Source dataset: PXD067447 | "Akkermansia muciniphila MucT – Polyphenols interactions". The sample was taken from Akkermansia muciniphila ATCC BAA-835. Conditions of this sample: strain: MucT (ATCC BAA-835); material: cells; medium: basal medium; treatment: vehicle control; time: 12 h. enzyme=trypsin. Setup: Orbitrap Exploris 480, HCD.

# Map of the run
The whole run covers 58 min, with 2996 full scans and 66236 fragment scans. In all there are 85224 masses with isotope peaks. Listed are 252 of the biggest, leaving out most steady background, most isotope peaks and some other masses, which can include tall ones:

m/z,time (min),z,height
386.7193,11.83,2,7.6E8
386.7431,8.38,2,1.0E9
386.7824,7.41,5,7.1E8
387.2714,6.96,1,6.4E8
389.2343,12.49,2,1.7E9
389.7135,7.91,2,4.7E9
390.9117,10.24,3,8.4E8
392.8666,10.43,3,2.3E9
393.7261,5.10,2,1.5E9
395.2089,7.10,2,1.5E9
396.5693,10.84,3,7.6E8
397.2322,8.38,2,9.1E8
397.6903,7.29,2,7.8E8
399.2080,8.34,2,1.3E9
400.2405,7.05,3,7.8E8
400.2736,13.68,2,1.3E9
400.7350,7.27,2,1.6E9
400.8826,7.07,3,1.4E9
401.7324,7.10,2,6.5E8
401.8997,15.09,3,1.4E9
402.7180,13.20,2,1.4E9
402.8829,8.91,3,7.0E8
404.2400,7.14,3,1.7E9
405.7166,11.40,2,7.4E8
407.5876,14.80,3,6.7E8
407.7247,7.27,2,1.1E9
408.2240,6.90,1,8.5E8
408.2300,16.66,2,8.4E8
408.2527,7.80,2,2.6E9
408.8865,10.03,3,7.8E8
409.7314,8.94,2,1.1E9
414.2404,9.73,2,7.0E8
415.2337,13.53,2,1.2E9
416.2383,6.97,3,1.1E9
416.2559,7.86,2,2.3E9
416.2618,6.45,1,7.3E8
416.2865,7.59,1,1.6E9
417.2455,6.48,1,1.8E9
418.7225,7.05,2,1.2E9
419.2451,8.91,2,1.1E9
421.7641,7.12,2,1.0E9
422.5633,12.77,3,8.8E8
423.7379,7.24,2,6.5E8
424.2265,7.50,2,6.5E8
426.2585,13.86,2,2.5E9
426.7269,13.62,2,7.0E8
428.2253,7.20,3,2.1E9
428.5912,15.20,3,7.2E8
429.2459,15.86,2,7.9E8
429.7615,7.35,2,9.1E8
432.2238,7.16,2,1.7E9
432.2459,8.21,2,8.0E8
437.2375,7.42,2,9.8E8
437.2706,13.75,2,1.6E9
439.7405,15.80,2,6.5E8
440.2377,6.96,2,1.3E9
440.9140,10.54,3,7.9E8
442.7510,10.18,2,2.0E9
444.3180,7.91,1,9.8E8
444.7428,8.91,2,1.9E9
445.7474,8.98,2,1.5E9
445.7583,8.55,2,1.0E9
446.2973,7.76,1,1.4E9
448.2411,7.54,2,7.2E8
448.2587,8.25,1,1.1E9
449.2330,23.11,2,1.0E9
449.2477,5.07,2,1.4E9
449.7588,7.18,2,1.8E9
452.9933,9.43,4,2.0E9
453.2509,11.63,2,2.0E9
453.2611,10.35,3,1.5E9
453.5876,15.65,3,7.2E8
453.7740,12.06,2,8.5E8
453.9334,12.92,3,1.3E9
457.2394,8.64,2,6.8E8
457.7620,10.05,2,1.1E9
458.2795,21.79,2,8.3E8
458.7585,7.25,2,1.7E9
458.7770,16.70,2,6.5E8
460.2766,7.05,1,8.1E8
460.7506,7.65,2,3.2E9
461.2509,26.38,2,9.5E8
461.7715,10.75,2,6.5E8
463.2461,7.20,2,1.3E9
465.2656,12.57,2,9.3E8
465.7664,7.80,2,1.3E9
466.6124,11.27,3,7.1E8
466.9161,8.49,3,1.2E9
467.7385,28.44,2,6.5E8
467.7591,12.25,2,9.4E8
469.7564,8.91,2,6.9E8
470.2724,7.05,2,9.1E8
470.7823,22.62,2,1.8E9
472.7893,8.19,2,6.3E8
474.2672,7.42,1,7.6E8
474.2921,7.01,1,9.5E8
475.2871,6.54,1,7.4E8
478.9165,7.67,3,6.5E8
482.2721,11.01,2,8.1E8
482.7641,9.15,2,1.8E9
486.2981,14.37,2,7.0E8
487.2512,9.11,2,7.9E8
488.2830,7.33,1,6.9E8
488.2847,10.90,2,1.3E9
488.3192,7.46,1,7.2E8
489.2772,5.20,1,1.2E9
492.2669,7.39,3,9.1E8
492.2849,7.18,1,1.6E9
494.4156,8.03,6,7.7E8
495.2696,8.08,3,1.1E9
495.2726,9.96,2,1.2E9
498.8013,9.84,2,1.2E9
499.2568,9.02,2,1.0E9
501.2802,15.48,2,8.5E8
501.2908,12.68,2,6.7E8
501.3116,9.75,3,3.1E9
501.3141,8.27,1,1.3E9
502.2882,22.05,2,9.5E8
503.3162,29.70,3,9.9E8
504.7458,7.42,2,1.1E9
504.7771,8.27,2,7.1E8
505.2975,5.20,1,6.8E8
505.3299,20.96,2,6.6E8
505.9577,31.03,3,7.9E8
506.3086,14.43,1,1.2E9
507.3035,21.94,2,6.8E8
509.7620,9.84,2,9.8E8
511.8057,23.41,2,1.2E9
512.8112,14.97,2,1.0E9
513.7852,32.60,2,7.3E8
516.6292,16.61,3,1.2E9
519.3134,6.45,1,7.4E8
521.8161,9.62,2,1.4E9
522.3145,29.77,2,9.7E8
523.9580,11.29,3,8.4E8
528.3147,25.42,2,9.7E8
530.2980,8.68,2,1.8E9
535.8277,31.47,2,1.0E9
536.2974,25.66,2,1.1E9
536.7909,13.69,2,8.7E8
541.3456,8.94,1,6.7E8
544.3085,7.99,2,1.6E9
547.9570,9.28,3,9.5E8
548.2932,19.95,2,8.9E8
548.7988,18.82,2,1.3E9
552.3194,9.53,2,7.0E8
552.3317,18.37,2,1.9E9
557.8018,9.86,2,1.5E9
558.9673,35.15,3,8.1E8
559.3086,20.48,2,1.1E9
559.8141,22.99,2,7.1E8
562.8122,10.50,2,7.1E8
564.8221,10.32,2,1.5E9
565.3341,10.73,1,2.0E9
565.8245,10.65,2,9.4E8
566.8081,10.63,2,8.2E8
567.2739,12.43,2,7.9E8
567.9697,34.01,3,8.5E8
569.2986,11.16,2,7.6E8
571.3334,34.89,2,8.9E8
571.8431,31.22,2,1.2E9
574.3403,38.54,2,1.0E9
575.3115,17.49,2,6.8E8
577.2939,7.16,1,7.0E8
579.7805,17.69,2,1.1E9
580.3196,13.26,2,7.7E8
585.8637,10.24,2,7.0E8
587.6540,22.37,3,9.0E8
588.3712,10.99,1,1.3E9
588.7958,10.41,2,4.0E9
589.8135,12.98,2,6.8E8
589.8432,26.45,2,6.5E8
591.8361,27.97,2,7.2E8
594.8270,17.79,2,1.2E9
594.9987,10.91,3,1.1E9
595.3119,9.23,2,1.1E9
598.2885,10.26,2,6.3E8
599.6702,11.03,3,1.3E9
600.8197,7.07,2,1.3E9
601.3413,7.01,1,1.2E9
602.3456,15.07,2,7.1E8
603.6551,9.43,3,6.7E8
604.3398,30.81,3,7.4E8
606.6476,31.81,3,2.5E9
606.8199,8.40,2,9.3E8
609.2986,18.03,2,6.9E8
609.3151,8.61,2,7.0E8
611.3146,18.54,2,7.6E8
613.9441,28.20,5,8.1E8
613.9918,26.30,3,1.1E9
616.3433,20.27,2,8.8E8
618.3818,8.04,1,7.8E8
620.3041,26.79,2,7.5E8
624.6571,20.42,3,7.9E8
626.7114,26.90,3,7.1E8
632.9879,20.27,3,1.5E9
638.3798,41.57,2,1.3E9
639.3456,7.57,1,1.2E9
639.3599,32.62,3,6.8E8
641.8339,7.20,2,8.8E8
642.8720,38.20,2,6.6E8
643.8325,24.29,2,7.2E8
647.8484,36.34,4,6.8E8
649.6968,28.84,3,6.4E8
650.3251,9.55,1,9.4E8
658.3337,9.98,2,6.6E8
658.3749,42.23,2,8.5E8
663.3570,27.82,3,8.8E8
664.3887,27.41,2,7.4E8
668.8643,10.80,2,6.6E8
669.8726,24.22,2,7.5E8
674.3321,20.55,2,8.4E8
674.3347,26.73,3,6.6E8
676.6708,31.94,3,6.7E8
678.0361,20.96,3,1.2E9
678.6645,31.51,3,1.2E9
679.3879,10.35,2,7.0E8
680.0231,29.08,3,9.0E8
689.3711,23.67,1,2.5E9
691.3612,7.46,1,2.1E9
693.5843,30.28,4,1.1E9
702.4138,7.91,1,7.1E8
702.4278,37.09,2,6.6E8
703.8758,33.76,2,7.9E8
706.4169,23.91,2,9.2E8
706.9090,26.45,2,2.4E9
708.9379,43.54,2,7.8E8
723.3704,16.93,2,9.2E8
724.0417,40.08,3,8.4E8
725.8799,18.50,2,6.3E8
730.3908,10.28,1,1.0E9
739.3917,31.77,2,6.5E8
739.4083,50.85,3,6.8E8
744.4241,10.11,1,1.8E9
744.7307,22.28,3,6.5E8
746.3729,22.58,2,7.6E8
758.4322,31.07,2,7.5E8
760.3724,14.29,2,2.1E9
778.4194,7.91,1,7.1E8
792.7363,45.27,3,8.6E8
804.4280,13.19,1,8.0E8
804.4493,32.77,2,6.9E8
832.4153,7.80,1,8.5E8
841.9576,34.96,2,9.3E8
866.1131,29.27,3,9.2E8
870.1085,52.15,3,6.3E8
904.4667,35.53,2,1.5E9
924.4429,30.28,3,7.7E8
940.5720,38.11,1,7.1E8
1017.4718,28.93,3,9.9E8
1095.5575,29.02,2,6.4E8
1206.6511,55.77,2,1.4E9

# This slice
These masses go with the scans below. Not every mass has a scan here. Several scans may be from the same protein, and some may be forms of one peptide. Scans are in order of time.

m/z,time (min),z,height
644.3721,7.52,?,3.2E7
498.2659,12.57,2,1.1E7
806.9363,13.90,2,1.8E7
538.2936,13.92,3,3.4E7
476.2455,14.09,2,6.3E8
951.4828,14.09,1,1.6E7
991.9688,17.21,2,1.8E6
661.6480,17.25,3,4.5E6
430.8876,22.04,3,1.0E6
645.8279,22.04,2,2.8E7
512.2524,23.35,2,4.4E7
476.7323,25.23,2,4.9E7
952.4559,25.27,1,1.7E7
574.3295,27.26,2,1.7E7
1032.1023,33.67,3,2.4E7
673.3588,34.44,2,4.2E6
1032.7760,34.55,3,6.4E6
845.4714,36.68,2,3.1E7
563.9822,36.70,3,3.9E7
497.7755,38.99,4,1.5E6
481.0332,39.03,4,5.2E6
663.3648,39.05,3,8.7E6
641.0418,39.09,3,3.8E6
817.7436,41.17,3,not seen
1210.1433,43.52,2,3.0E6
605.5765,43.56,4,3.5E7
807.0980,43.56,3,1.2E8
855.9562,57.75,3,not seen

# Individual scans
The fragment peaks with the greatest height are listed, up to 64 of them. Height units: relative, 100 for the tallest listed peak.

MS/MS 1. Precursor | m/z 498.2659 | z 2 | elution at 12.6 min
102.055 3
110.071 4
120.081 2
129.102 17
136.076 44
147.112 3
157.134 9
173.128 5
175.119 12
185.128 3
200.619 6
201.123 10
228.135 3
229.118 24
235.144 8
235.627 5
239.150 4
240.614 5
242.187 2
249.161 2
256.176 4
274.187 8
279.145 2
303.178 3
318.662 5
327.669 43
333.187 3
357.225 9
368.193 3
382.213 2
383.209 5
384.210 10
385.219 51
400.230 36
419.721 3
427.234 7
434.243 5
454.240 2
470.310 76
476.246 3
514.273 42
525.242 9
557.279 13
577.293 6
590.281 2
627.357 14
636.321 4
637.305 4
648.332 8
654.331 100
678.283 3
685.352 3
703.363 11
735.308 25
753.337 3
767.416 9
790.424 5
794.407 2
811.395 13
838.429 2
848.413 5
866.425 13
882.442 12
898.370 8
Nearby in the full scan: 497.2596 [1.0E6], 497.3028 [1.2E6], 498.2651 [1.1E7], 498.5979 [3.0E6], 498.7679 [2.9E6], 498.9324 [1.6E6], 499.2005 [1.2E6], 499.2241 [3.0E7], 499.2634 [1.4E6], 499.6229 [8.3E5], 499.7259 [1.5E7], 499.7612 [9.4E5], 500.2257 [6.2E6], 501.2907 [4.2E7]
Marked peaks:
m/z 175.119: y1 +R
m/z 333.187: y3 +TG
m/z 235.627: y4++ +H
m/z 557.279: y5 +S
m/z 279.145: y5++
m/z 654.331: y6 +P
m/z 327.669: y6++
m/z 767.416: y7 +I
m/z 384.210: y7++
m/z 882.442: y8 +D
m/z 229.118: b2 +ID
m/z 636.321: y6-H2O
m/z 637.305: y6-NH3
m/z 318.662: y6-H2O++
m/z 201.123: a2
m/z 110.071: imm(H)
Hits:
1. IDIPSHTGR | 99%
Source protein: Sulfatase (Amuc_1118, B2UR59)
Likely co-fragmented peptide: LKTSSGEYINPQR (3+), giving b2 242.187, y2 303.178, y3 400.230, y4 514.273, y5 627.357, b7 703.363, y6 790.424, b8 866.425

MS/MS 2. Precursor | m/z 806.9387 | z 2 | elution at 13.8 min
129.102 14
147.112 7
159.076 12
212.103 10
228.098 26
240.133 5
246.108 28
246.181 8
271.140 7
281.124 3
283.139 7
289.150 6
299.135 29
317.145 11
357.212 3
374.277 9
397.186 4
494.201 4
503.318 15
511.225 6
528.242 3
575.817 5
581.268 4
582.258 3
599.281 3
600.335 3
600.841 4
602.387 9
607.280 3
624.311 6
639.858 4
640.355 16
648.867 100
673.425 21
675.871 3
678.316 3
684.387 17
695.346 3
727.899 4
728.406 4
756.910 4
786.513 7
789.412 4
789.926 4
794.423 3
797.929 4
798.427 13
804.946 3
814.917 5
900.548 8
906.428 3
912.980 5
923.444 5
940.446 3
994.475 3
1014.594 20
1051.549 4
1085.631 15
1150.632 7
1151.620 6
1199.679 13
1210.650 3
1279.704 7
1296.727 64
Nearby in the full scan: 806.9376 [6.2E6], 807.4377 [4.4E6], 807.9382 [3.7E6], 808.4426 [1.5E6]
Marked peaks:
m/z 147.112: y1 +K
m/z 246.181: y2 +V
m/z 374.277: y3 +K
m/z 503.318: y4 +E
m/z 602.387: y5 +V
m/z 673.425: y6 +A
m/z 786.513: y7 +I
m/z 900.548: y8 +N
m/z 1014.594: y9 +N
m/z 1085.631: y10 +A
m/z 1199.679: y11 +N
m/z 600.335: y11++
m/z 1296.727: y12 +P
m/z 648.867: y12++
m/z 684.387: y13++ +A
m/z 727.899: y14++ +S
m/z 159.076: b2 +TG
m/z 246.108: b3 +S
m/z 317.145: b4 +A
m/z 528.242: b6 +PN
m/z 599.281: b7 +A
m/z 940.446: b10 +NNI
m/z 129.102: y1-H2O
m/z 1279.704: y12-NH3
m/z 639.858: y12-H2O++
m/z 640.355: y12-NH3++
m/z 675.871: y13-NH3++
m/z 228.098: b3-H2O
m/z 299.135: b4-H2O
m/z 581.268: b7-H2O
m/z 582.258: b7-NH3
m/z 289.150: a4
m/z 797.929: parent-H2O++
m/z 798.427: parent-NH3++
m/z 212.103: int(PN)
m/z 283.139: int(APN)
m/z 357.212: int(VEK)
m/z 397.186: int(PNAN)
m/z 511.225: int(PNANN)
m/z 624.311: int(PNANNI)
m/z 600.841: y11++ iso1
m/z 728.406: y14++ iso1
Hits:
1. TGSAPNANNIAVEKVK | 99%
Source protein: 4Fe-4S ferredoxin iron-sulfur binding domain protein (Amuc_0984, B2UQS8)

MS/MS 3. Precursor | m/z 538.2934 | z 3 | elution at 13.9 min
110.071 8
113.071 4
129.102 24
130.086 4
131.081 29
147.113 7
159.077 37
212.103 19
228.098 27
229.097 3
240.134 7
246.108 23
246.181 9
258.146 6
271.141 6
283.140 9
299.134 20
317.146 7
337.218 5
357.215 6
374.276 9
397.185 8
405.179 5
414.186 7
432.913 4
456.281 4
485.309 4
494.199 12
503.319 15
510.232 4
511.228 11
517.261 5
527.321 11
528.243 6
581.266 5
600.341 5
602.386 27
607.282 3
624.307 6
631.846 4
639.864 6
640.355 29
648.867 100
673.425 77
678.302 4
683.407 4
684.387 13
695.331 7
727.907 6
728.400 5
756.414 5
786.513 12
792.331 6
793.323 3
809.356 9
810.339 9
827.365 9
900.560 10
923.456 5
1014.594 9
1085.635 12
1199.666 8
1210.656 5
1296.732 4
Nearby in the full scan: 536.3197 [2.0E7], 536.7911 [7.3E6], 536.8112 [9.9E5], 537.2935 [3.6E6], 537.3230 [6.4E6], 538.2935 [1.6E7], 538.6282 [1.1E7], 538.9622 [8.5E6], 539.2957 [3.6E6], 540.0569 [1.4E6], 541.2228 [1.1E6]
The same neutral mass as scan 2, in a different charge state and at about the same time. The peaks in common include scan 2's y9, y10, y11, y11++, y12, y12++, y13++ and y14++.
Marked peaks:
m/z 147.113: y1 +K
m/z 246.181: y2 +V
m/z 374.276: y3 +K
m/z 503.319: y4 +E
m/z 602.386: y5 +V
m/z 673.425: y6 +A
m/z 337.218: y6++
m/z 786.513: y7 +I
m/z 900.560: y8 +N
m/z 1014.594: y9 +N
m/z 1085.635: y10 +A
m/z 1199.666: y11 +N
m/z 600.341: y11++
m/z 1296.732: y12 +P
m/z 648.867: y12++
m/z 684.387: y13++ +A
m/z 727.907: y14++ +S
m/z 756.414: y15++ +G
m/z 159.077: b2 +TG
m/z 246.108: b3 +S
m/z 317.146: b4 +A
m/z 528.243: b6 +PN
m/z 827.365: b9 +ANN
m/z 129.102: y1-H2O
m/z 130.086: y1-NH3
m/z 485.309: y4-H2O
m/z 639.864: y12-H2O++
m/z 640.355: y12-NH3++
m/z 228.098: b3-H2O
m/z 299.134: b4-H2O
m/z 510.232: b6-H2O
m/z 581.266: b7-H2O
m/z 809.356: b9-H2O
m/z 810.339: b9-NH3
m/z 131.081: a2
m/z 212.103: int(PN)
m/z 240.134: int(EK-H2O)
m/z 258.146: int(EK)
m/z 283.140: int(APN)
m/z 357.215: int(VEK)
m/z 397.185: int(PNAN)
m/z 456.281: int(VEKV)
m/z 511.228: int(PNANN)
m/z 624.307: int(PNANNI)
Hits:
1. TGSAPNANNIAVEKVK | 99%
Source protein: 4Fe-4S ferredoxin iron-sulfur binding domain protein (Amuc_0984, B2UQS8)

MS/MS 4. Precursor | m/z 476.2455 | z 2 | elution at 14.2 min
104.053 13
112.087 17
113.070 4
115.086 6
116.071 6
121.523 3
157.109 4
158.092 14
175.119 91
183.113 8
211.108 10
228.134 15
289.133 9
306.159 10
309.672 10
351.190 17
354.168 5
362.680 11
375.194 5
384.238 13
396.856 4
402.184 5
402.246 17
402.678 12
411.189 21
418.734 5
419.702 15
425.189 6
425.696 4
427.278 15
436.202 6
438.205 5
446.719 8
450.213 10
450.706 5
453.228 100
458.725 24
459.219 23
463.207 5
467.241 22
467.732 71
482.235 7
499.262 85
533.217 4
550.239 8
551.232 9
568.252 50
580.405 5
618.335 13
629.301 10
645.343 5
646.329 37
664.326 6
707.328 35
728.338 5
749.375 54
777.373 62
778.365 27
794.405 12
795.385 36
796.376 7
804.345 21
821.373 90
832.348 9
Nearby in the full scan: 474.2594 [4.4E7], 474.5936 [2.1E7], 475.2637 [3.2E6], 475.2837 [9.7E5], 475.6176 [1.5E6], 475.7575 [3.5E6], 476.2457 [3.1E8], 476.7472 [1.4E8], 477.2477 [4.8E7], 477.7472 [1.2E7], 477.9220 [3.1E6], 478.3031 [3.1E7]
Marked peaks:
m/z 175.119: y1 +R
m/z 306.159: y2 +M
m/z 453.228: y3 +F
m/z 568.252: y4 +D
m/z 362.680: y5++ +R
m/z 419.702: y6++ +N
m/z 228.134: b2 +LN
m/z 384.238: b3 +R
m/z 499.262: b4 +D
m/z 646.329: b5 +F
m/z 777.373: b6 +M
m/z 157.109: y1-H2O
m/z 158.092: y1-NH3
m/z 289.133: y2-NH3
m/z 436.202: y3-NH3
m/z 550.239: y4-H2O
m/z 551.232: y4-NH3
m/z 707.328: y5-NH3
m/z 354.168: y5-NH3++
m/z 821.373: y6-NH3
m/z 411.189: y6-NH3++
m/z 211.108: b2-NH3
m/z 482.235: b4-NH3
m/z 629.301: b5-NH3
m/z 618.335: a5
m/z 749.375: a6
m/z 467.241: parent-H2O++
m/z 467.732: parent-NH3++
m/z 104.053: imm(M)
m/z 112.087: imm(R-NH3)
Hits:
1. LNRDFMR | 99%
Source protein: 4Fe-4S ferredoxin iron-sulfur binding domain protein (Amuc_0984, B2UQS8)

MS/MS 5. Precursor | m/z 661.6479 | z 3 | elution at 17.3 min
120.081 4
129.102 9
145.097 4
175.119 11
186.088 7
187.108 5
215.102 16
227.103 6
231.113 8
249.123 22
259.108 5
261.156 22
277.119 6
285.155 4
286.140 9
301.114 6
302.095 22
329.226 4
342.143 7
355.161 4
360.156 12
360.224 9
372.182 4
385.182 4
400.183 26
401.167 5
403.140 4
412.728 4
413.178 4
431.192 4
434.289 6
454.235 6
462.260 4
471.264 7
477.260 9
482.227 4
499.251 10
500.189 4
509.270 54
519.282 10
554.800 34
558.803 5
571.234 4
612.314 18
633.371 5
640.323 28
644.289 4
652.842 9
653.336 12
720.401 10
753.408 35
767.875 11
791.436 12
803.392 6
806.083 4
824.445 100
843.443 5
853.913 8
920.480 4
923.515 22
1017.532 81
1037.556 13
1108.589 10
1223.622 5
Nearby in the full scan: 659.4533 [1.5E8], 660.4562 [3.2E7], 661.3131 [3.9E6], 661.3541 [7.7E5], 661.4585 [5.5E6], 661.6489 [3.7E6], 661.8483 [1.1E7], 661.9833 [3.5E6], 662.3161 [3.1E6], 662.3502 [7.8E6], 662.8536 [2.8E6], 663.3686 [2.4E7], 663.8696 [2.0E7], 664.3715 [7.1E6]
Marked peaks:
m/z 175.119: y1 +R
m/z 633.371: y6
m/z 720.401: y7 +S
m/z 791.436: y8 +A
m/z 920.480: y9 +E
m/z 1017.532: y10 +P
m/z 509.270: y10++
m/z 558.803: y11++ +V
m/z 652.842: y13++ +TS
m/z 767.875: y15++ +DD
m/z 803.392: y16++ +A
m/z 853.913: y17++ +T
m/z 277.119: b2 +EF
m/z 259.108: b2-H2O
m/z 360.156: b3-H2O
m/z 431.192: b4-H2O
m/z 249.123: a2
m/z 120.081: imm(F)
Hits:
1. EFTADDTSVPEASSGSVKR | 99%
Source protein: Sulfatase (Amuc_1118, B2UR59)

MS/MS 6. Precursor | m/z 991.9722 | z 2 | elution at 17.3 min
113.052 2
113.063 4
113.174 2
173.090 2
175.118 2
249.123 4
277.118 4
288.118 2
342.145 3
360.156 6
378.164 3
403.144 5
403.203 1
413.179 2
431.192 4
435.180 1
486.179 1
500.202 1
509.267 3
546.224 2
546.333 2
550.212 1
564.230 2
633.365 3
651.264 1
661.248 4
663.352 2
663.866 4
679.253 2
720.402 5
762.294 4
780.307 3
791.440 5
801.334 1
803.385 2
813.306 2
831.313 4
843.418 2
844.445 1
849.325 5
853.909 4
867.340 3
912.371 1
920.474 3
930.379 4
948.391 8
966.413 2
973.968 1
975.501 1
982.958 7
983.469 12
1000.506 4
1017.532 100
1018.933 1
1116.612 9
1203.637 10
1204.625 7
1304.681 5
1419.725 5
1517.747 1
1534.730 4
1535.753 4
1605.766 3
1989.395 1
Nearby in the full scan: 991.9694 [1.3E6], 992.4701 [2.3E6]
Same neutral mass as scan 5, in a different charge state and at about the same time. Shared peaks include that scan's y6, y7, y8, y9, y10, y10++, y16++ and y17++.
Marked peaks:
m/z 175.118: y1 +R
m/z 546.333: y5
m/z 633.365: y6 +S
m/z 720.402: y7 +S
m/z 791.440: y8 +A
m/z 920.474: y9 +E
m/z 1017.532: y10 +P
m/z 509.267: y10++
m/z 1116.612: y11 +V
m/z 1203.637: y12 +S
m/z 1304.681: y13 +T
m/z 1419.725: y14 +D
m/z 1534.730: y15 +D
m/z 1605.766: y16 +A
m/z 803.385: y16++
m/z 853.909: y17++ +T
m/z 277.118: b2 +EF
m/z 378.164: b3 +T
m/z 564.230: b5 +AD
m/z 679.253: b6 +D
m/z 780.307: b7 +T
m/z 867.340: b8 +S
m/z 966.413: b9 +V
m/z 1000.506: y10-NH3
m/z 360.156: b3-H2O
m/z 431.192: b4-H2O
m/z 546.224: b5-H2O
m/z 661.248: b6-H2O
m/z 762.294: b7-H2O
m/z 849.325: b8-H2O
m/z 948.391: b9-H2O
m/z 249.123: a2
m/z 651.264: a6
m/z 982.958: parent-H2O++
m/z 983.469: parent-NH3++
m/z 173.090: int(TA)
m/z 288.118: int(TAD)
m/z 403.144: int(TADD)
Hits:
1. EFTADDTSVPEASSGSVKR | 99%
Source protein: Sulfatase (Amuc_1118, B2UR59)

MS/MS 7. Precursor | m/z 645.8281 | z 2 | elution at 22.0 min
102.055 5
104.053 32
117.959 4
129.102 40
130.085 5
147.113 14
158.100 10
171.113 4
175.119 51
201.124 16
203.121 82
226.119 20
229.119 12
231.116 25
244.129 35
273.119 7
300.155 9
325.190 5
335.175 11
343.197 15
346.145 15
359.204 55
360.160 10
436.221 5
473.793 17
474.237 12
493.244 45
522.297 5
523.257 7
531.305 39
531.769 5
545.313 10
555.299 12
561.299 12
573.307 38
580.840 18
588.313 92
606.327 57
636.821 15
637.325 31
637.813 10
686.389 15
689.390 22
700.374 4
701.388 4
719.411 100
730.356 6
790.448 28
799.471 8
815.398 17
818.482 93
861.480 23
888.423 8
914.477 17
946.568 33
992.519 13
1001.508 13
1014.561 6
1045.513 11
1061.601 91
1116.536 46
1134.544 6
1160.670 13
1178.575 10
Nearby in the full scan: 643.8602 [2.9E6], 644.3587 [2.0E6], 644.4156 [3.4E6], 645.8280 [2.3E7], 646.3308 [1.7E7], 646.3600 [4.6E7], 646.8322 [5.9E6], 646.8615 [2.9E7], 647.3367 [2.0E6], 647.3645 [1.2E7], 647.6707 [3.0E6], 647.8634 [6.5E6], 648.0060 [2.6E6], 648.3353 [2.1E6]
Marked peaks:
m/z 175.119: y1 +R
m/z 561.299: y5
m/z 359.204: y6++ +R
m/z 531.769: y9++ +MVD
m/z 588.313: y10++ +L
m/z 229.119: b2 +DL
m/z 360.160: b3 +M
m/z 730.356: b6 +VDR
m/z 888.423: b8 +SA
m/z 1001.508: b9 +L
m/z 1116.536: b10 +D
m/z 273.119: y2-NH3
m/z 700.374: y6-NH3
m/z 815.398: y7-NH3
m/z 914.477: y8-NH3
m/z 1045.513: y9-NH3
m/z 523.257: y9-NH3++
m/z 201.124: a2
m/z 636.821: parent-H2O++
m/z 300.155: int(ALD)
m/z 346.145: int(MVD)
m/z 104.053: imm(M)
Hits:
1. DLMVDRSALDR | 99%
Source protein: 4Fe-4S ferredoxin iron-sulfur binding domain protein (Amuc_0984, B2UQS8)

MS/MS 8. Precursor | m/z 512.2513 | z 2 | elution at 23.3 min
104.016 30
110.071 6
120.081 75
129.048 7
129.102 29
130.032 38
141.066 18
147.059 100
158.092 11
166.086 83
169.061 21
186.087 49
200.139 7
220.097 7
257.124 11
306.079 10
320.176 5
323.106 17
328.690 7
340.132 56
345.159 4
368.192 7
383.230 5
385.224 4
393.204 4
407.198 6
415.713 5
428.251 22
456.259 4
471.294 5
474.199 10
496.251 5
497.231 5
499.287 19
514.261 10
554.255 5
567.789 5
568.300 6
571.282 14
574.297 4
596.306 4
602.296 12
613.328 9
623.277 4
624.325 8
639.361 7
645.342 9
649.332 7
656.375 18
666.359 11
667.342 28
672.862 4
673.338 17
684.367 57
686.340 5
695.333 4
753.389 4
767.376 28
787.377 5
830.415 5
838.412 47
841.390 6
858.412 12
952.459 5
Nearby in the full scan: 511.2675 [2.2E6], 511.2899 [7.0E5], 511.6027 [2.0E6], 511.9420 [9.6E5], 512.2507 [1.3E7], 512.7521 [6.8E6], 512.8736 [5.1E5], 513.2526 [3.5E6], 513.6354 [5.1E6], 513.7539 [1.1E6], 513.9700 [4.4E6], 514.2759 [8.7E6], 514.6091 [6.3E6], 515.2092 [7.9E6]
Marked peaks:
m/z 166.086: y1 +F
m/z 340.132: y2 +C(+71.04)
m/z 767.376: y6
m/z 838.412: y7 +A
m/z 952.459: y8 +N
m/z 186.087: b2 +AN
m/z 257.124: b3 +A
m/z 514.261: b5 +KE
m/z 571.282: b6 +G
m/z 684.367: b7 +L
m/z 858.412: b8 +C(+71.04)
m/z 169.061: b2-NH3
m/z 368.192: b4-NH3
m/z 496.251: b5-H2O
m/z 497.231: b5-NH3
m/z 554.255: b6-NH3
m/z 666.359: b7-H2O
m/z 667.342: b7-NH3
m/z 841.390: b8-NH3
m/z 158.092: a2
m/z 656.375: a7
m/z 830.415: a8
m/z 200.139: int(AK)
m/z 345.159: int(GLC(+71.04))
m/z 428.251: int(KEGL)
m/z 474.199: int(EGLC(+71.04))
m/z 120.081: imm(F)
Hits:
1. ANAKEGLC(+71.04)F | 90%
Source protein: 4Fe-4S ferredoxin iron-sulfur binding domain protein (Amuc_0984, B2UQS8)

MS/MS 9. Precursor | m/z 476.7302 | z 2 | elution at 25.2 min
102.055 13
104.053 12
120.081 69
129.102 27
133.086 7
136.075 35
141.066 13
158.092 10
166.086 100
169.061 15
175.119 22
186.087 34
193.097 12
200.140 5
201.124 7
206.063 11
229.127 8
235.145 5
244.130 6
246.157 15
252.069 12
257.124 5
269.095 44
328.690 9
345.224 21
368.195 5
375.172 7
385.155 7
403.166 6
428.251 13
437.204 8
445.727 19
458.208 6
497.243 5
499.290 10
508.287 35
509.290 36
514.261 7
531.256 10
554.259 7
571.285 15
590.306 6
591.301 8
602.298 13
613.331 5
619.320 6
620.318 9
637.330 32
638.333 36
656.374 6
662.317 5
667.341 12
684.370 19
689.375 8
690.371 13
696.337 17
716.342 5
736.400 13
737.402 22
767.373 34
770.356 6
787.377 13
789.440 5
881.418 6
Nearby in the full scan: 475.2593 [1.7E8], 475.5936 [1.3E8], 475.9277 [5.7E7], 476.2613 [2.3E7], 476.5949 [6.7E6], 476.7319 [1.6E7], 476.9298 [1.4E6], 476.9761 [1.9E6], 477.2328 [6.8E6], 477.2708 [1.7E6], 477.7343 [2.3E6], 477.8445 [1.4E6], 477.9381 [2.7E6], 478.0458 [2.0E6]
Compared with scan 8, this peptide measures about 71.04 Da lighter. The peaks in common include that scan's b2, b3, b5, b6, b7 and y1. Moved by the same mass: that scan's b8 to 787.377, y2 to 269.095, y6 to 696.337, y7 to 767.373, y8 to 881.418.
Marked peaks:
m/z 166.086: y1 +F
m/z 269.095: y2 +C
m/z 696.337: y6
m/z 767.373: y7 +A
m/z 881.418: y8 +N
m/z 186.087: b2 +AN
m/z 257.124: b3 +A
m/z 514.261: b5 +KE
m/z 571.285: b6 +G
m/z 684.370: b7 +L
m/z 787.377: b8 +C
m/z 169.061: b2-NH3
m/z 368.195: b4-NH3
m/z 554.259: b6-NH3
m/z 667.341: b7-NH3
m/z 770.356: b8-NH3
m/z 158.092: a2
m/z 229.127: a3
m/z 656.374: a7
m/z 200.140: int(AK)
m/z 403.166: int(EGLC)
m/z 428.251: int(KEGL)
m/z 102.055: imm(E)
m/z 120.081: imm(F)
Hits:
1. ANAKEGLCF | 99%
Source protein: 4Fe-4S ferredoxin iron-sulfur binding domain protein (Amuc_0984, B2UQS8)
Likely co-fragmented peptide: MDKTIVVEYVAR (3+), giving y1 175.119, y2 246.157, y3 345.224, b3 375.172, y4 508.287, y5 637.330, y6 736.400

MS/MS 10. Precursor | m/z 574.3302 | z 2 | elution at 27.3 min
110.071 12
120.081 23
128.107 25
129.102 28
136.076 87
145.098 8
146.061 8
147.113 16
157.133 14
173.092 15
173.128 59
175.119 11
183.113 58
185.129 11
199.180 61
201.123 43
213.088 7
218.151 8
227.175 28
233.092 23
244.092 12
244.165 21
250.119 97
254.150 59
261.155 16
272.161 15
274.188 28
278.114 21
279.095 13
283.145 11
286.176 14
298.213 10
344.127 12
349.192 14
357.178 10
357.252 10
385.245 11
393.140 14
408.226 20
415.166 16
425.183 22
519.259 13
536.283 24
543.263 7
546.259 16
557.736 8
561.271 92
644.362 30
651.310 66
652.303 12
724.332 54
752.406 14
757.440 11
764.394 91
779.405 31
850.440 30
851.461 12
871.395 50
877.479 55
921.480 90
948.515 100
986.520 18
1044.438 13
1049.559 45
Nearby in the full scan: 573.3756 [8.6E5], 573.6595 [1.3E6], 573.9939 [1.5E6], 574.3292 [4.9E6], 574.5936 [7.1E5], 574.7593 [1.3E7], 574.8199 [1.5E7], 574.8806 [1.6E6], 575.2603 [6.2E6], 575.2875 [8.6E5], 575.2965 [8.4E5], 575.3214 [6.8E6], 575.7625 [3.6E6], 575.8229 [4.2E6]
Marked peaks:
m/z 175.119: y1 +R
m/z 274.188: y2 +V
m/z 779.405: y7
m/z 850.440: y8 +A
m/z 921.480: y9 +A
m/z 227.175: b2 +II
m/z 298.213: b3 +A
m/z 199.180: a2
m/z 136.076: imm(Y)
Hits:
1. IIAAGGYIDVR | 99%
Source protein: 4Fe-4S ferredoxin iron-sulfur binding domain protein (Amuc_0984, B2UQS8)
Likely co-fragmented peptide: NYFYPDMAK (2+), giving y1 147.113, y2 218.151, b2 278.114, y3 349.192, b3 425.183, y5 561.271, y6 724.332

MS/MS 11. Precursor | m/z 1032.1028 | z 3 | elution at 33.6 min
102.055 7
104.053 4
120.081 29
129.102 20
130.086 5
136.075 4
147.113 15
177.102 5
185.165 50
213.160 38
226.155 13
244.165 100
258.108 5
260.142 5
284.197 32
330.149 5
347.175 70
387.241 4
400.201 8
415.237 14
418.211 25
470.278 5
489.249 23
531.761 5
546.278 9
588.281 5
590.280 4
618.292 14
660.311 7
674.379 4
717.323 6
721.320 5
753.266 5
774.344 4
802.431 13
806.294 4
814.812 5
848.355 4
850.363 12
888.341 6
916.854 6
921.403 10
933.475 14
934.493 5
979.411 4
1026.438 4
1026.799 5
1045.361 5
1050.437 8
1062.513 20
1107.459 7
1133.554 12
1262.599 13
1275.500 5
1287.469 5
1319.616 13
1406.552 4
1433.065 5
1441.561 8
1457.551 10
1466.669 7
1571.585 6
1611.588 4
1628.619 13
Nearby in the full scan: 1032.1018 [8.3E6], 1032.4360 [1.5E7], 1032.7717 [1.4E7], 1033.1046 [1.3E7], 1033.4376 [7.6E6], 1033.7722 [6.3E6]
Marked peaks:
m/z 147.113: y1 +K
m/z 1457.551: y13
m/z 1571.585: y14 +N
m/z 1628.619: y15 +G
m/z 814.812: y15++
m/z 888.341: y16++ +F
m/z 916.854: y17++ +G
m/z 1441.561: y26++
m/z 213.160: b2 +VL
m/z 284.197: b3 +A
m/z 415.237: b4 +M
m/z 546.278: b5 +M
m/z 674.379: b6 +K
m/z 802.431: b7 +Q
m/z 933.475: b8 +M
m/z 1062.513: b9 +E
m/z 531.761: b9++
m/z 1133.554: b10 +A
m/z 1262.599: b11 +E
m/z 1319.616: b12 +G
m/z 660.311: b12++
m/z 1466.669: b13 +F
m/z 921.403: b17++
m/z 129.102: y1-H2O
m/z 130.086: y1-NH3
m/z 1611.588: y15-NH3
m/z 806.294: y15-NH3++
m/z 1433.065: y26-NH3++
m/z 185.165: a2
m/z 387.241: a4
m/z 1026.438: parent-NH3+++
m/z 258.108: int(AEG)
m/z 260.142: int(MK)
m/z 102.055: imm(E)
m/z 104.053: imm(M)
m/z 120.081: imm(F)
m/z 136.075: imm(Y)
Hits:
1. VLAMMKQMEAEGFGNCTNQYE(-18.01)CEAACP(+15.99)K | 45%
2. VLAMMKQM(+15.99)EAEGFGNCT(-18.01)NQYECEAACPK | 20%
3. VLAMMKQM(+15.99)EAEGFGNCTNQYE(-18.01)CEAACPK | 15%
Source protein: 4Fe-4S ferredoxin iron-sulfur binding domain protein (Amuc_0984, B2UQS8), if the peptide is right

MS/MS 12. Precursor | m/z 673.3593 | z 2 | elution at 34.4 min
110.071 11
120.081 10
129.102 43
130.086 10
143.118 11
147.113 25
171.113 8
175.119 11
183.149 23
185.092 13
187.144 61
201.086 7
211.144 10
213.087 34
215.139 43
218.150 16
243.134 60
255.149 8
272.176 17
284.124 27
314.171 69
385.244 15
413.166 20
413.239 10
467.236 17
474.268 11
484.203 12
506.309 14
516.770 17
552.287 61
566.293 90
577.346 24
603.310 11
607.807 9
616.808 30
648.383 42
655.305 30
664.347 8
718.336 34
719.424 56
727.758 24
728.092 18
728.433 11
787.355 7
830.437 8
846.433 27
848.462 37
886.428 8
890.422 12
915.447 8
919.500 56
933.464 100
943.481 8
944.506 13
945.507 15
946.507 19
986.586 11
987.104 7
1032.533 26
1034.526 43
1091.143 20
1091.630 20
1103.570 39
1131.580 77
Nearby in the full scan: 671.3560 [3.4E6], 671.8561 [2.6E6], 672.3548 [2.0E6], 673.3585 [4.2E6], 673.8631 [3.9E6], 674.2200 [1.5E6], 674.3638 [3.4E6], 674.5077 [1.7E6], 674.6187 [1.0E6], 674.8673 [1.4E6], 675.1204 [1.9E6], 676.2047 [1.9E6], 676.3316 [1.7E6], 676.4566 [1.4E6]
Marked peaks:
m/z 175.119: y1 +R
m/z 506.309: y4 +FLA
m/z 577.346: y5 +A
m/z 648.383: y6 +A
m/z 719.424: y7 +A
m/z 848.462: y8 +E
m/z 919.500: y9 +A
m/z 1034.526: y10 +D
m/z 1131.580: y11 +P
m/z 566.293: y11++
m/z 215.139: b2 +TL
m/z 187.144: a2
m/z 284.124: int(PDA)
m/z 413.166: int(PDAE)
m/z 484.203: int(PDAEA)
m/z 120.081: imm(F)
Hits:
1. TLPDAEAAAFLAR | 99%
Source protein: Sulfatase (Amuc_1118, B2UR59)

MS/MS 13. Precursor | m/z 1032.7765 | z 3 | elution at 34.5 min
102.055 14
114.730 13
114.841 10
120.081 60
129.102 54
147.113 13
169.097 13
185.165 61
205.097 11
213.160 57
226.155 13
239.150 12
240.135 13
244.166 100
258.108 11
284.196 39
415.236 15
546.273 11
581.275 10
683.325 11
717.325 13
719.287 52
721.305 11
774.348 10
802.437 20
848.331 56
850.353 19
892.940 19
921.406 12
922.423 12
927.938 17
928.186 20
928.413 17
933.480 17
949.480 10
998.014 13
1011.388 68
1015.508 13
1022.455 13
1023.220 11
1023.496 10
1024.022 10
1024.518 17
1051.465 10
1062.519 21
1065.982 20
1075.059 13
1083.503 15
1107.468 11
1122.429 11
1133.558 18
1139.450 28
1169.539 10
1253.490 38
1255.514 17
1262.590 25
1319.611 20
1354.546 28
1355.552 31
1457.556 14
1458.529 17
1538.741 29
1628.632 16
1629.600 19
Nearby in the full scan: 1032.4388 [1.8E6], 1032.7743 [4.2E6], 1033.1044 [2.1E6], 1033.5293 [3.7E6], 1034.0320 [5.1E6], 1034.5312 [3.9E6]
Marked peaks:
m/z 147.113: y1 +K
m/z 244.166: y2 +P
m/z 721.305: y7
m/z 850.353: y8 +E
m/z 1255.514: y11 +NQY
m/z 213.160: b2 +VL
m/z 284.196: b3 +A
m/z 415.236: b4 +M
m/z 546.273: b5 +M
m/z 802.437: b7 +KQ
m/z 933.480: b8 +M
m/z 1062.519: b9 +E
m/z 1133.558: b10 +A
m/z 1262.590: b11 +E
m/z 1319.611: b12 +G
m/z 921.406: b17++
m/z 129.102: y1-H2O
m/z 226.155: y2-H2O
m/z 1139.450: y21-NH3++
m/z 185.165: a2
m/z 258.108: int(AEG)
m/z 102.055: imm(E)
m/z 120.081: imm(F)
Hits:
1. VLAMMKQMEAEGFGNCTNQYECEAACPK | 99%
Source protein: 4Fe-4S ferredoxin iron-sulfur binding domain protein (Amuc_0984, B2UQS8)

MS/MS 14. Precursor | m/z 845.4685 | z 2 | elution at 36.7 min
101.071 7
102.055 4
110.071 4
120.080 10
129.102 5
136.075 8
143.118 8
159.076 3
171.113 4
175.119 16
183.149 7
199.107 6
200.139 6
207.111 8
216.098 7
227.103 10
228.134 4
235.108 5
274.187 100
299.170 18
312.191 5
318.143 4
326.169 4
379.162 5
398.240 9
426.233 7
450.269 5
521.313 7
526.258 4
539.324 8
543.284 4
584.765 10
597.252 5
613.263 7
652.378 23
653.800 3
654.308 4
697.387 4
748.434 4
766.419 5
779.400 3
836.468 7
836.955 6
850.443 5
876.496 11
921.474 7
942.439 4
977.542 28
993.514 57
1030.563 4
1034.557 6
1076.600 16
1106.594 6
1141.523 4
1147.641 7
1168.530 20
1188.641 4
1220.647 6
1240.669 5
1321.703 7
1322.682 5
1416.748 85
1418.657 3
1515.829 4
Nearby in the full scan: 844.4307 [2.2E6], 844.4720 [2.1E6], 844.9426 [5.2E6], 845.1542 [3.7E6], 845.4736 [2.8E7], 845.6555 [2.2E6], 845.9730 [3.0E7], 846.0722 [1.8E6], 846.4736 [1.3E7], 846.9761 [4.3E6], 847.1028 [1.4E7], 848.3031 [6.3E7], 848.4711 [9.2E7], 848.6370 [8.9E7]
Compared with scan 10, this peptide measures about 542.28 Da heavier. Recurring here: that scan's y1, y2, y7, y8 and y9.
Marked peaks:
m/z 175.119: y1 +R
m/z 274.187: y2 +V
m/z 779.400: y7
m/z 850.443: y8 +A
m/z 921.474: y9 +A
m/z 1034.557: y10 +I
m/z 1147.641: y11 +I
m/z 652.378: y12++ +R
m/z 766.419: y14++ +LD
m/z 159.076: b2 +SA
m/z 543.284: b5 +LDR
m/z 1188.641: b12
m/z 1416.748: b14 +ID
m/z 1515.829: b15 +V
m/z 526.258: b5-NH3
m/z 836.468: parent-H2O++
m/z 836.955: parent-NH3++
m/z 136.075: imm(Y)
Hits:
1. SALDRIIAAGGYIDVR | 99%
Source protein: 4Fe-4S ferredoxin iron-sulfur binding domain protein (Amuc_0984, B2UQS8)
Likely co-fragmented peptide: SAPITNIPFSNPLYR (2+), giving b7 697.387, y8 993.514, y9 1106.594, y10 1220.647

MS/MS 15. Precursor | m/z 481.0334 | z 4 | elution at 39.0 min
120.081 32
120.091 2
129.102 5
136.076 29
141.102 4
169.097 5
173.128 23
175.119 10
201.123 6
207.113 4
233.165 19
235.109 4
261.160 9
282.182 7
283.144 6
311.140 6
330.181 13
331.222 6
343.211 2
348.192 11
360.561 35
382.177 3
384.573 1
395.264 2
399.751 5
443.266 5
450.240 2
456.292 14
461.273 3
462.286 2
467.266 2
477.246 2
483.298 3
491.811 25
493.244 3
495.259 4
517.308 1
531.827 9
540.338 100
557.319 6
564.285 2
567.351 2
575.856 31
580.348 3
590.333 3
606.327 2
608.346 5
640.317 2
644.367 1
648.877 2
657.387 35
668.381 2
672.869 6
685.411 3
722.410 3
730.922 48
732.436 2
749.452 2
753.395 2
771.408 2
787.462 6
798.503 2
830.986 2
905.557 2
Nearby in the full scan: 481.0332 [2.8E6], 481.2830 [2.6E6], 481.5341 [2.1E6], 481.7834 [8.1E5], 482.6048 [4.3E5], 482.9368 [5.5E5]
Marked peaks:
m/z 175.119: y1 +R
m/z 331.222: y2 +R
m/z 557.319: y4 +PE
m/z 685.411: y5 +K
m/z 343.211: y5++
m/z 798.503: y6 +L
m/z 399.751: y6++
m/z 456.292: y7++ +L
m/z 491.811: y8++ +A
m/z 540.338: y9++ +P
m/z 360.561: y9+++
m/z 575.856: y10++ +A
m/z 657.387: y11++ +Y
m/z 730.922: y12++ +F
m/z 787.462: y13++ +I
m/z 830.986: y14++ +S
m/z 261.160: b2 +IF
m/z 348.192: b3 +S
m/z 461.273: b4 +I
m/z 608.346: b5 +F
m/z 771.408: b6 +Y
m/z 668.381: y5-NH3
m/z 483.298: y8-NH3++
m/z 531.827: y9-NH3++
m/z 648.877: y11-NH3++
m/z 330.181: b3-H2O
m/z 443.266: b4-H2O
m/z 590.333: b5-H2O
m/z 753.395: b6-H2O
m/z 233.165: a2
m/z 580.348: a5
m/z 141.102: int(AP-CO)
m/z 169.097: int(AP)
m/z 173.128: int(SI-CO)
m/z 201.123: int(SI)
m/z 207.113: int(FS-CO)
m/z 235.109: int(FS)
m/z 282.182: int(PAL)
m/z 283.144: int(FY-CO)
m/z 311.140: int(FY)
m/z 382.177: int(FYA)
m/z 395.264: int(PALL)
m/z 495.259: int(FSIF)
m/z 120.081: imm(F)
m/z 136.076: imm(Y)
Hits:
1. IFSIFYAPALLKPERR | 99%
Source protein: Sulfatase (Amuc_1118, B2UR59)

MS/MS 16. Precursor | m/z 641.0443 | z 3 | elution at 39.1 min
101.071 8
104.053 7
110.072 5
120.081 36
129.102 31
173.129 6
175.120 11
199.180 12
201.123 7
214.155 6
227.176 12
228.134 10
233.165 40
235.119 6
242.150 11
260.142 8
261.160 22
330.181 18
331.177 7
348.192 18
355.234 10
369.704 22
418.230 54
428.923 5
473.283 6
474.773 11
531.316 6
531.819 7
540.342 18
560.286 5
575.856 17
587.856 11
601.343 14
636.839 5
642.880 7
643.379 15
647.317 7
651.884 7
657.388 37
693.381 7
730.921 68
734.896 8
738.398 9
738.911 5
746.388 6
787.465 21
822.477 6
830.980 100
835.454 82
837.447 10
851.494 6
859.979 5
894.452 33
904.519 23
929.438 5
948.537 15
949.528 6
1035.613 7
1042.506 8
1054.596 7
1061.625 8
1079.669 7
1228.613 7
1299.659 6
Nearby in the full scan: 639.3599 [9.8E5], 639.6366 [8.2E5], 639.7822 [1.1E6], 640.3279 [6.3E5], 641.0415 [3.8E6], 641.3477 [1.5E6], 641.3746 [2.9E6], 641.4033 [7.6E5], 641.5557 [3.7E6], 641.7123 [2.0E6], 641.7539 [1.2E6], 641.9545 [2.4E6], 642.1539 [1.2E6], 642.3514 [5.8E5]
The same neutral mass as scan 15, in a different charge state and at about the same time. Shared peaks include scan 15's b3, y1, y9++, y10++, y11++, y12++, y13++ and y14++.
Marked peaks:
m/z 175.120: y1 +R
m/z 1079.669: y9
m/z 540.342: y9++
m/z 575.856: y10++ +A
m/z 657.388: y11++ +Y
m/z 730.921: y12++ +F
m/z 787.465: y13++ +I
m/z 830.980: y14++ +S
m/z 904.519: y15++ +F
m/z 261.160: b2 +IF
m/z 348.192: b3 +S
m/z 531.819: y9-NH3++
m/z 330.181: b3-H2O
m/z 233.165: a2
m/z 173.129: int(SI-CO)
m/z 199.180: int(LL-CO)
m/z 201.123: int(SI)
m/z 227.176: int(LL)
m/z 120.081: imm(F)
Hits:
1. IFSIFYAPALLKPERR | 90%
Source protein: Sulfatase (Amuc_1118, B2UR59)

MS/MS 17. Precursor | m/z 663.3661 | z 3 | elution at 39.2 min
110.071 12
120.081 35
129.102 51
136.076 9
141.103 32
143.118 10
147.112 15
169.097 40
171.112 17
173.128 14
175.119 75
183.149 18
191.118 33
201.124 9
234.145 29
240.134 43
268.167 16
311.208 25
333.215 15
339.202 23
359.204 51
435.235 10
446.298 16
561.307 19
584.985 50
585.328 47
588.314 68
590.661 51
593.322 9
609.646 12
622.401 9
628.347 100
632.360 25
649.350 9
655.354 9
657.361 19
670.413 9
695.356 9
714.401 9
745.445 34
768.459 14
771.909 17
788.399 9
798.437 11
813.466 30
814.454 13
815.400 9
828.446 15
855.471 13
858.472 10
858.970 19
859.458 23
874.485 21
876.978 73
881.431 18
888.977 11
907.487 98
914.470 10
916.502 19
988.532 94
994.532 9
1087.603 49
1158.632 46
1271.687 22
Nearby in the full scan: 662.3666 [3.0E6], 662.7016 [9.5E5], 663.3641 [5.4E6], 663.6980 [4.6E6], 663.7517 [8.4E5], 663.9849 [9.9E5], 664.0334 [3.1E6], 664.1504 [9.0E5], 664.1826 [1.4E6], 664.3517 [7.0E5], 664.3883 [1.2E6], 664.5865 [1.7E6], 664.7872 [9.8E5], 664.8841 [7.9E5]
Relative to scan 7, the neutral mass is about 697.43 Da heavier. Shared peaks include scan 7's y1, y5, y6++ and y10++.
Marked peaks:
m/z 175.119: y1 +R
m/z 561.307: y5
m/z 359.204: y6++ +R
m/z 588.314: y10++
m/z 590.661: y15+++
m/z 813.466: b7
m/z 1271.687: b11
m/z 714.401: b12++ +R
m/z 907.487: b16++
m/z 815.400: y7-NH3
m/z 914.470: y8-NH3
m/z 771.909: y13-NH3++
m/z 828.446: y14-NH3++
m/z 876.978: y15-NH3++
m/z 191.118: a2
m/z 657.361: parent-H2O+++
m/z 120.081: imm(F)
Hits:
1. AFPILRDLMVDRSALDR | 90%
Source protein: 4Fe-4S ferredoxin iron-sulfur binding domain protein (Amuc_0984, B2UQS8)

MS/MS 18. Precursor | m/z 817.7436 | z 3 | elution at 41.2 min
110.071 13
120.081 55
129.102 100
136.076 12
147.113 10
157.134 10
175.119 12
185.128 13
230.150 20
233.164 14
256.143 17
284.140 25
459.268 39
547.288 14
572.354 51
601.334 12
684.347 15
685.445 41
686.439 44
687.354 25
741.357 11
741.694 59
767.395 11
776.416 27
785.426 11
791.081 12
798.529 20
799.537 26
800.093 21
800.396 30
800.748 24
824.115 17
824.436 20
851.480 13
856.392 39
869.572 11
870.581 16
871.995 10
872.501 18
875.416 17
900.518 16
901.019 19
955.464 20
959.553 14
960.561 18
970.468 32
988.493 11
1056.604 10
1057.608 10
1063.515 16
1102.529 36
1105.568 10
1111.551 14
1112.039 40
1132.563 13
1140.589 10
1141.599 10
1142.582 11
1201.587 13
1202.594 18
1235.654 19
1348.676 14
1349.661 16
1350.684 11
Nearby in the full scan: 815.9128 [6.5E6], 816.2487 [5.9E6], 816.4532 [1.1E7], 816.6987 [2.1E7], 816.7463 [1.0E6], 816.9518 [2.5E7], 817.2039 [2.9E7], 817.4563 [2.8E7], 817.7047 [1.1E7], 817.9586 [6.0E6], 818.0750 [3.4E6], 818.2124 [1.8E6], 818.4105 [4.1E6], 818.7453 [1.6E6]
Marked peaks:
m/z 147.113: y1 +K
m/z 547.288: y7
m/z 684.347: y8 +H
m/z 856.392: y10 +GD
m/z 955.464: y11 +V
m/z 1102.529: y12 +F
m/z 1201.587: y13 +V
m/z 1348.676: y14 +F
m/z 1111.551: y21++
m/z 230.150: b2 +TK
m/z 129.102: y1-H2O
m/z 110.071: imm(H)
m/z 120.081: imm(F)
m/z 1202.594: y13 iso1
Hits:
1. TKPWFDNTLFVFVGDHGAGSAGK | 90%
Source protein: Sulfatase (Amuc_1118, B2UR59)

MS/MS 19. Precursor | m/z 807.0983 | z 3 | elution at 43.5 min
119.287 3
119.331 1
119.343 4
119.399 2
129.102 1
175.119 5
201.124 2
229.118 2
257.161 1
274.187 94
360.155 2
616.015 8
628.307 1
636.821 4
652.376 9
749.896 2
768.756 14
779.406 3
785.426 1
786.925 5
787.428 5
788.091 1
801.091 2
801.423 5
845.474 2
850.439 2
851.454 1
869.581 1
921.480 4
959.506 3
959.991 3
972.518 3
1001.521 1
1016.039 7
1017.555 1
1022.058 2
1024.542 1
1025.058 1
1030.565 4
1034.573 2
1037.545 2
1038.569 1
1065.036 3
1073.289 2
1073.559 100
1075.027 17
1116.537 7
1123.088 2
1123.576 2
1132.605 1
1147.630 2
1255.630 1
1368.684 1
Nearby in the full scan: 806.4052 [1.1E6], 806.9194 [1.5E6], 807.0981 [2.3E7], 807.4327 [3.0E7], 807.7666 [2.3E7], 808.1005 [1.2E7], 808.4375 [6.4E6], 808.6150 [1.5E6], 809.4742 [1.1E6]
Relative to scan 14, the neutral mass is about 729.35 Da heavier. The peaks in common include scan 14's y1, y2, y7, y8, y9, y10, y11 and y12++.
Marked peaks:
m/z 175.119: y1 +R
m/z 274.187: y2 +V
m/z 779.406: y7
m/z 850.439: y8 +A
m/z 921.480: y9 +A
m/z 1034.573: y10 +I
m/z 1147.630: y11 +I
m/z 652.376: y12++ +R
m/z 845.474: y16++
m/z 1030.565: y19++ +VDR
m/z 768.756: y21+++ +LM
m/z 229.118: b2 +DL
m/z 360.155: b3 +M
m/z 1001.521: b9
m/z 1116.537: b10 +D
m/z 636.821: b11++ +R
m/z 749.896: b13++ +II
m/z 785.426: b14++ +A
m/z 959.506: b18++
m/z 1016.039: b19++ +I
m/z 1073.559: b20++ +D
m/z 1123.088: b21++ +V
m/z 257.161: y2-NH3
m/z 1017.555: y10-NH3
m/z 972.518: y18-NH3++
m/z 1022.058: y19-NH3++
m/z 1255.630: b11-NH3
m/z 628.307: b11-NH3++
m/z 1368.684: b12-NH3
m/z 1065.036: b20-NH3++
m/z 201.124: a2
m/z 801.091: parent-H2O+++
m/z 801.423: parent-NH3+++
Hits:
1. DLMVDRSALDRIIAAGGYIDVR | 99%
Source protein: 4Fe-4S ferredoxin iron-sulfur binding domain protein (Amuc_0984, B2UQS8)

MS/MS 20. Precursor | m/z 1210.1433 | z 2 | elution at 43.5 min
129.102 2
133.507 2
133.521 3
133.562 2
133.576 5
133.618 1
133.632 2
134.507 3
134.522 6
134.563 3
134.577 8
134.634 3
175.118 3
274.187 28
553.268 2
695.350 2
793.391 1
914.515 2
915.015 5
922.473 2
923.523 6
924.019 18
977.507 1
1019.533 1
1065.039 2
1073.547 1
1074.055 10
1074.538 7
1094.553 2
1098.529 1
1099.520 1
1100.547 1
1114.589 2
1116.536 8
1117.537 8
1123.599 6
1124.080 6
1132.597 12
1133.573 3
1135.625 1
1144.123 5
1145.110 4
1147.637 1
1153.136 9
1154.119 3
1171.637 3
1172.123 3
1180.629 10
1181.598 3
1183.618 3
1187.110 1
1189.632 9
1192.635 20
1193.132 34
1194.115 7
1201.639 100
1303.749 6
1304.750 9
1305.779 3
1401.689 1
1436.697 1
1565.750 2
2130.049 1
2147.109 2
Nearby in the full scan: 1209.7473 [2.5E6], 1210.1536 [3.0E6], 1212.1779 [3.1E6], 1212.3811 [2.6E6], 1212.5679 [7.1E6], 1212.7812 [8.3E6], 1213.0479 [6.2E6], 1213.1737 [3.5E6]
The same neutral mass as scan 19, at another charge and at about the same time. Recurring here: scan 19's b10, b20++, y1, y2 and y11.
Marked peaks:
m/z 175.118: y1 +R
m/z 274.187: y2 +V
m/z 1147.637: y11
m/z 1303.749: y12 +R
m/z 923.523: y17++
m/z 1116.536: b10
m/z 1073.547: b20++
m/z 914.515: y17-H2O++
m/z 915.015: y17-NH3++
m/z 1144.123: y21-NH3++
m/z 1098.529: b10-H2O
m/z 1099.520: b10-NH3
m/z 1065.039: b20-NH3++
m/z 1114.589: b21-NH3++
m/z 1201.639: parent-NH3++
m/z 1117.537: b10 iso1
m/z 1304.750: y12 iso1
Hits:
1. DLMVDRSALDRIIAAGGYIDVR | 60%
Source protein: 4Fe-4S ferredoxin iron-sulfur binding domain protein (Amuc_0984, B2UQS8), if the peptide is right

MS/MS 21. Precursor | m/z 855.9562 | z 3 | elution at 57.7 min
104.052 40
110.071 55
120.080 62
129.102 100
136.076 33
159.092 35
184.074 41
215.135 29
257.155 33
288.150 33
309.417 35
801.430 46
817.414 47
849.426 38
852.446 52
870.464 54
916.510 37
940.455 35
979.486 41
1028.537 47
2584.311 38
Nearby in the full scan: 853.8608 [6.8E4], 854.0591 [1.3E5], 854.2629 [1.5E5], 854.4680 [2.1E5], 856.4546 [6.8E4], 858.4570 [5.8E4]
Marked peaks: nothing assigned
Hits: not identified

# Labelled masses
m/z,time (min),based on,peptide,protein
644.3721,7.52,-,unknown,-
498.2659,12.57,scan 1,IDIPSHTGR,Sulfatase (B2UR59)
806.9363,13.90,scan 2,TGSAPNANNIAVEKVK,4Fe-4S ferredoxin iron-sulfur binding domain protein (B2UQS8)
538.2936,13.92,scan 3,TGSAPNANNIAVEKVK,4Fe-4S ferredoxin iron-sulfur binding domain protein (B2UQS8)
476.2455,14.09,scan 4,LNRDFMR,4Fe-4S ferredoxin iron-sulfur binding domain protein (B2UQS8)
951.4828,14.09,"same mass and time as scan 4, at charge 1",LNRDFMR,4Fe-4S ferredoxin iron-sulfur binding domain protein (B2UQS8)
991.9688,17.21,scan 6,EFTADDTSVPEASSGSVKR,Sulfatase (B2UR59)
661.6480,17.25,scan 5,EFTADDTSVPEASSGSVKR,Sulfatase (B2UR59)
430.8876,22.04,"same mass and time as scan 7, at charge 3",DLMVDRSALDR,4Fe-4S ferredoxin iron-sulfur binding domain protein (B2UQS8)
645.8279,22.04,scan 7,DLMVDRSALDR,4Fe-4S ferredoxin iron-sulfur binding domain protein (B2UQS8)
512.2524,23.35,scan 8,ANAKEGLC(+71.04)F,4Fe-4S ferredoxin iron-sulfur binding domain protein (B2UQS8)
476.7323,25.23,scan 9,ANAKEGLCF,4Fe-4S ferredoxin iron-sulfur binding domain protein (B2UQS8)
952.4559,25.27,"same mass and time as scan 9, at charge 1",ANAKEGLCF,4Fe-4S ferredoxin iron-sulfur binding domain protein (B2UQS8)
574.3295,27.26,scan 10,IIAAGGYIDVR,4Fe-4S ferredoxin iron-sulfur binding domain protein (B2UQS8)
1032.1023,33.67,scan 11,VLAMMKQMEAEGFGNCTNQYE(-18.01)CEAACP(+15.99)K (only a guess),"4Fe-4S ferredoxin iron-sulfur binding domain protein (B2UQS8), if the peptide is right"
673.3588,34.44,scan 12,TLPDAEAAAFLAR,Sulfatase (B2UR59)
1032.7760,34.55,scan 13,VLAMMKQMEAEGFGNCTNQYECEAACPK,4Fe-4S ferredoxin iron-sulfur binding domain protein (B2UQS8)
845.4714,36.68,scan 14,SALDRIIAAGGYIDVR,4Fe-4S ferredoxin iron-sulfur binding domain protein (B2UQS8)
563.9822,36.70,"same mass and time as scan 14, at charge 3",SALDRIIAAGGYIDVR,4Fe-4S ferredoxin iron-sulfur binding domain protein (B2UQS8)
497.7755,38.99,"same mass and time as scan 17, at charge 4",AFPILRDLMVDRSALDR,4Fe-4S ferredoxin iron-sulfur binding domain protein (B2UQS8)
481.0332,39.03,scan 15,IFSIFYAPALLKPERR,Sulfatase (B2UR59)
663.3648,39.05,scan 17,AFPILRDLMVDRSALDR,4Fe-4S ferredoxin iron-sulfur binding domain protein (B2UQS8)
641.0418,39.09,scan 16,IFSIFYAPALLKPERR,Sulfatase (B2UR59)
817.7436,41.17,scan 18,TKPWFDNTLFVFVGDHGAGSAGK,Sulfatase (B2UR59)
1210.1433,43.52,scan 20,DLMVDRSALDRIIAAGGYIDVR (uncertain),"4Fe-4S ferredoxin iron-sulfur binding domain protein (B2UQS8), if the peptide is right"
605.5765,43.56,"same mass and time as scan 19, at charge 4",DLMVDRSALDRIIAAGGYIDVR,4Fe-4S ferredoxin iron-sulfur binding domain protein (B2UQS8)
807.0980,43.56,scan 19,DLMVDRSALDRIIAAGGYIDVR,4Fe-4S ferredoxin iron-sulfur binding domain protein (B2UQS8)
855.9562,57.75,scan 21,unknown,-

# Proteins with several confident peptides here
- Scans 1, 5, 6, 12, 15, 16 and 18: 5 peptides of Sulfatase (Amuc_1118, B2UR59). These scans cover residues 232-263, 451-459, 479-501 and 511-526 of its 628 residues.
- Scans 2, 3, 4, 7, 8, 9, 10, 13, 14, 17 and 19: 9 peptides of 4Fe-4S ferredoxin iron-sulfur binding domain protein (Amuc_0984, B2UQS8). These scans cover residues 110-153, 203-230 and 240-255 of its 255 residues. Scans 11 and 20 may belong here too.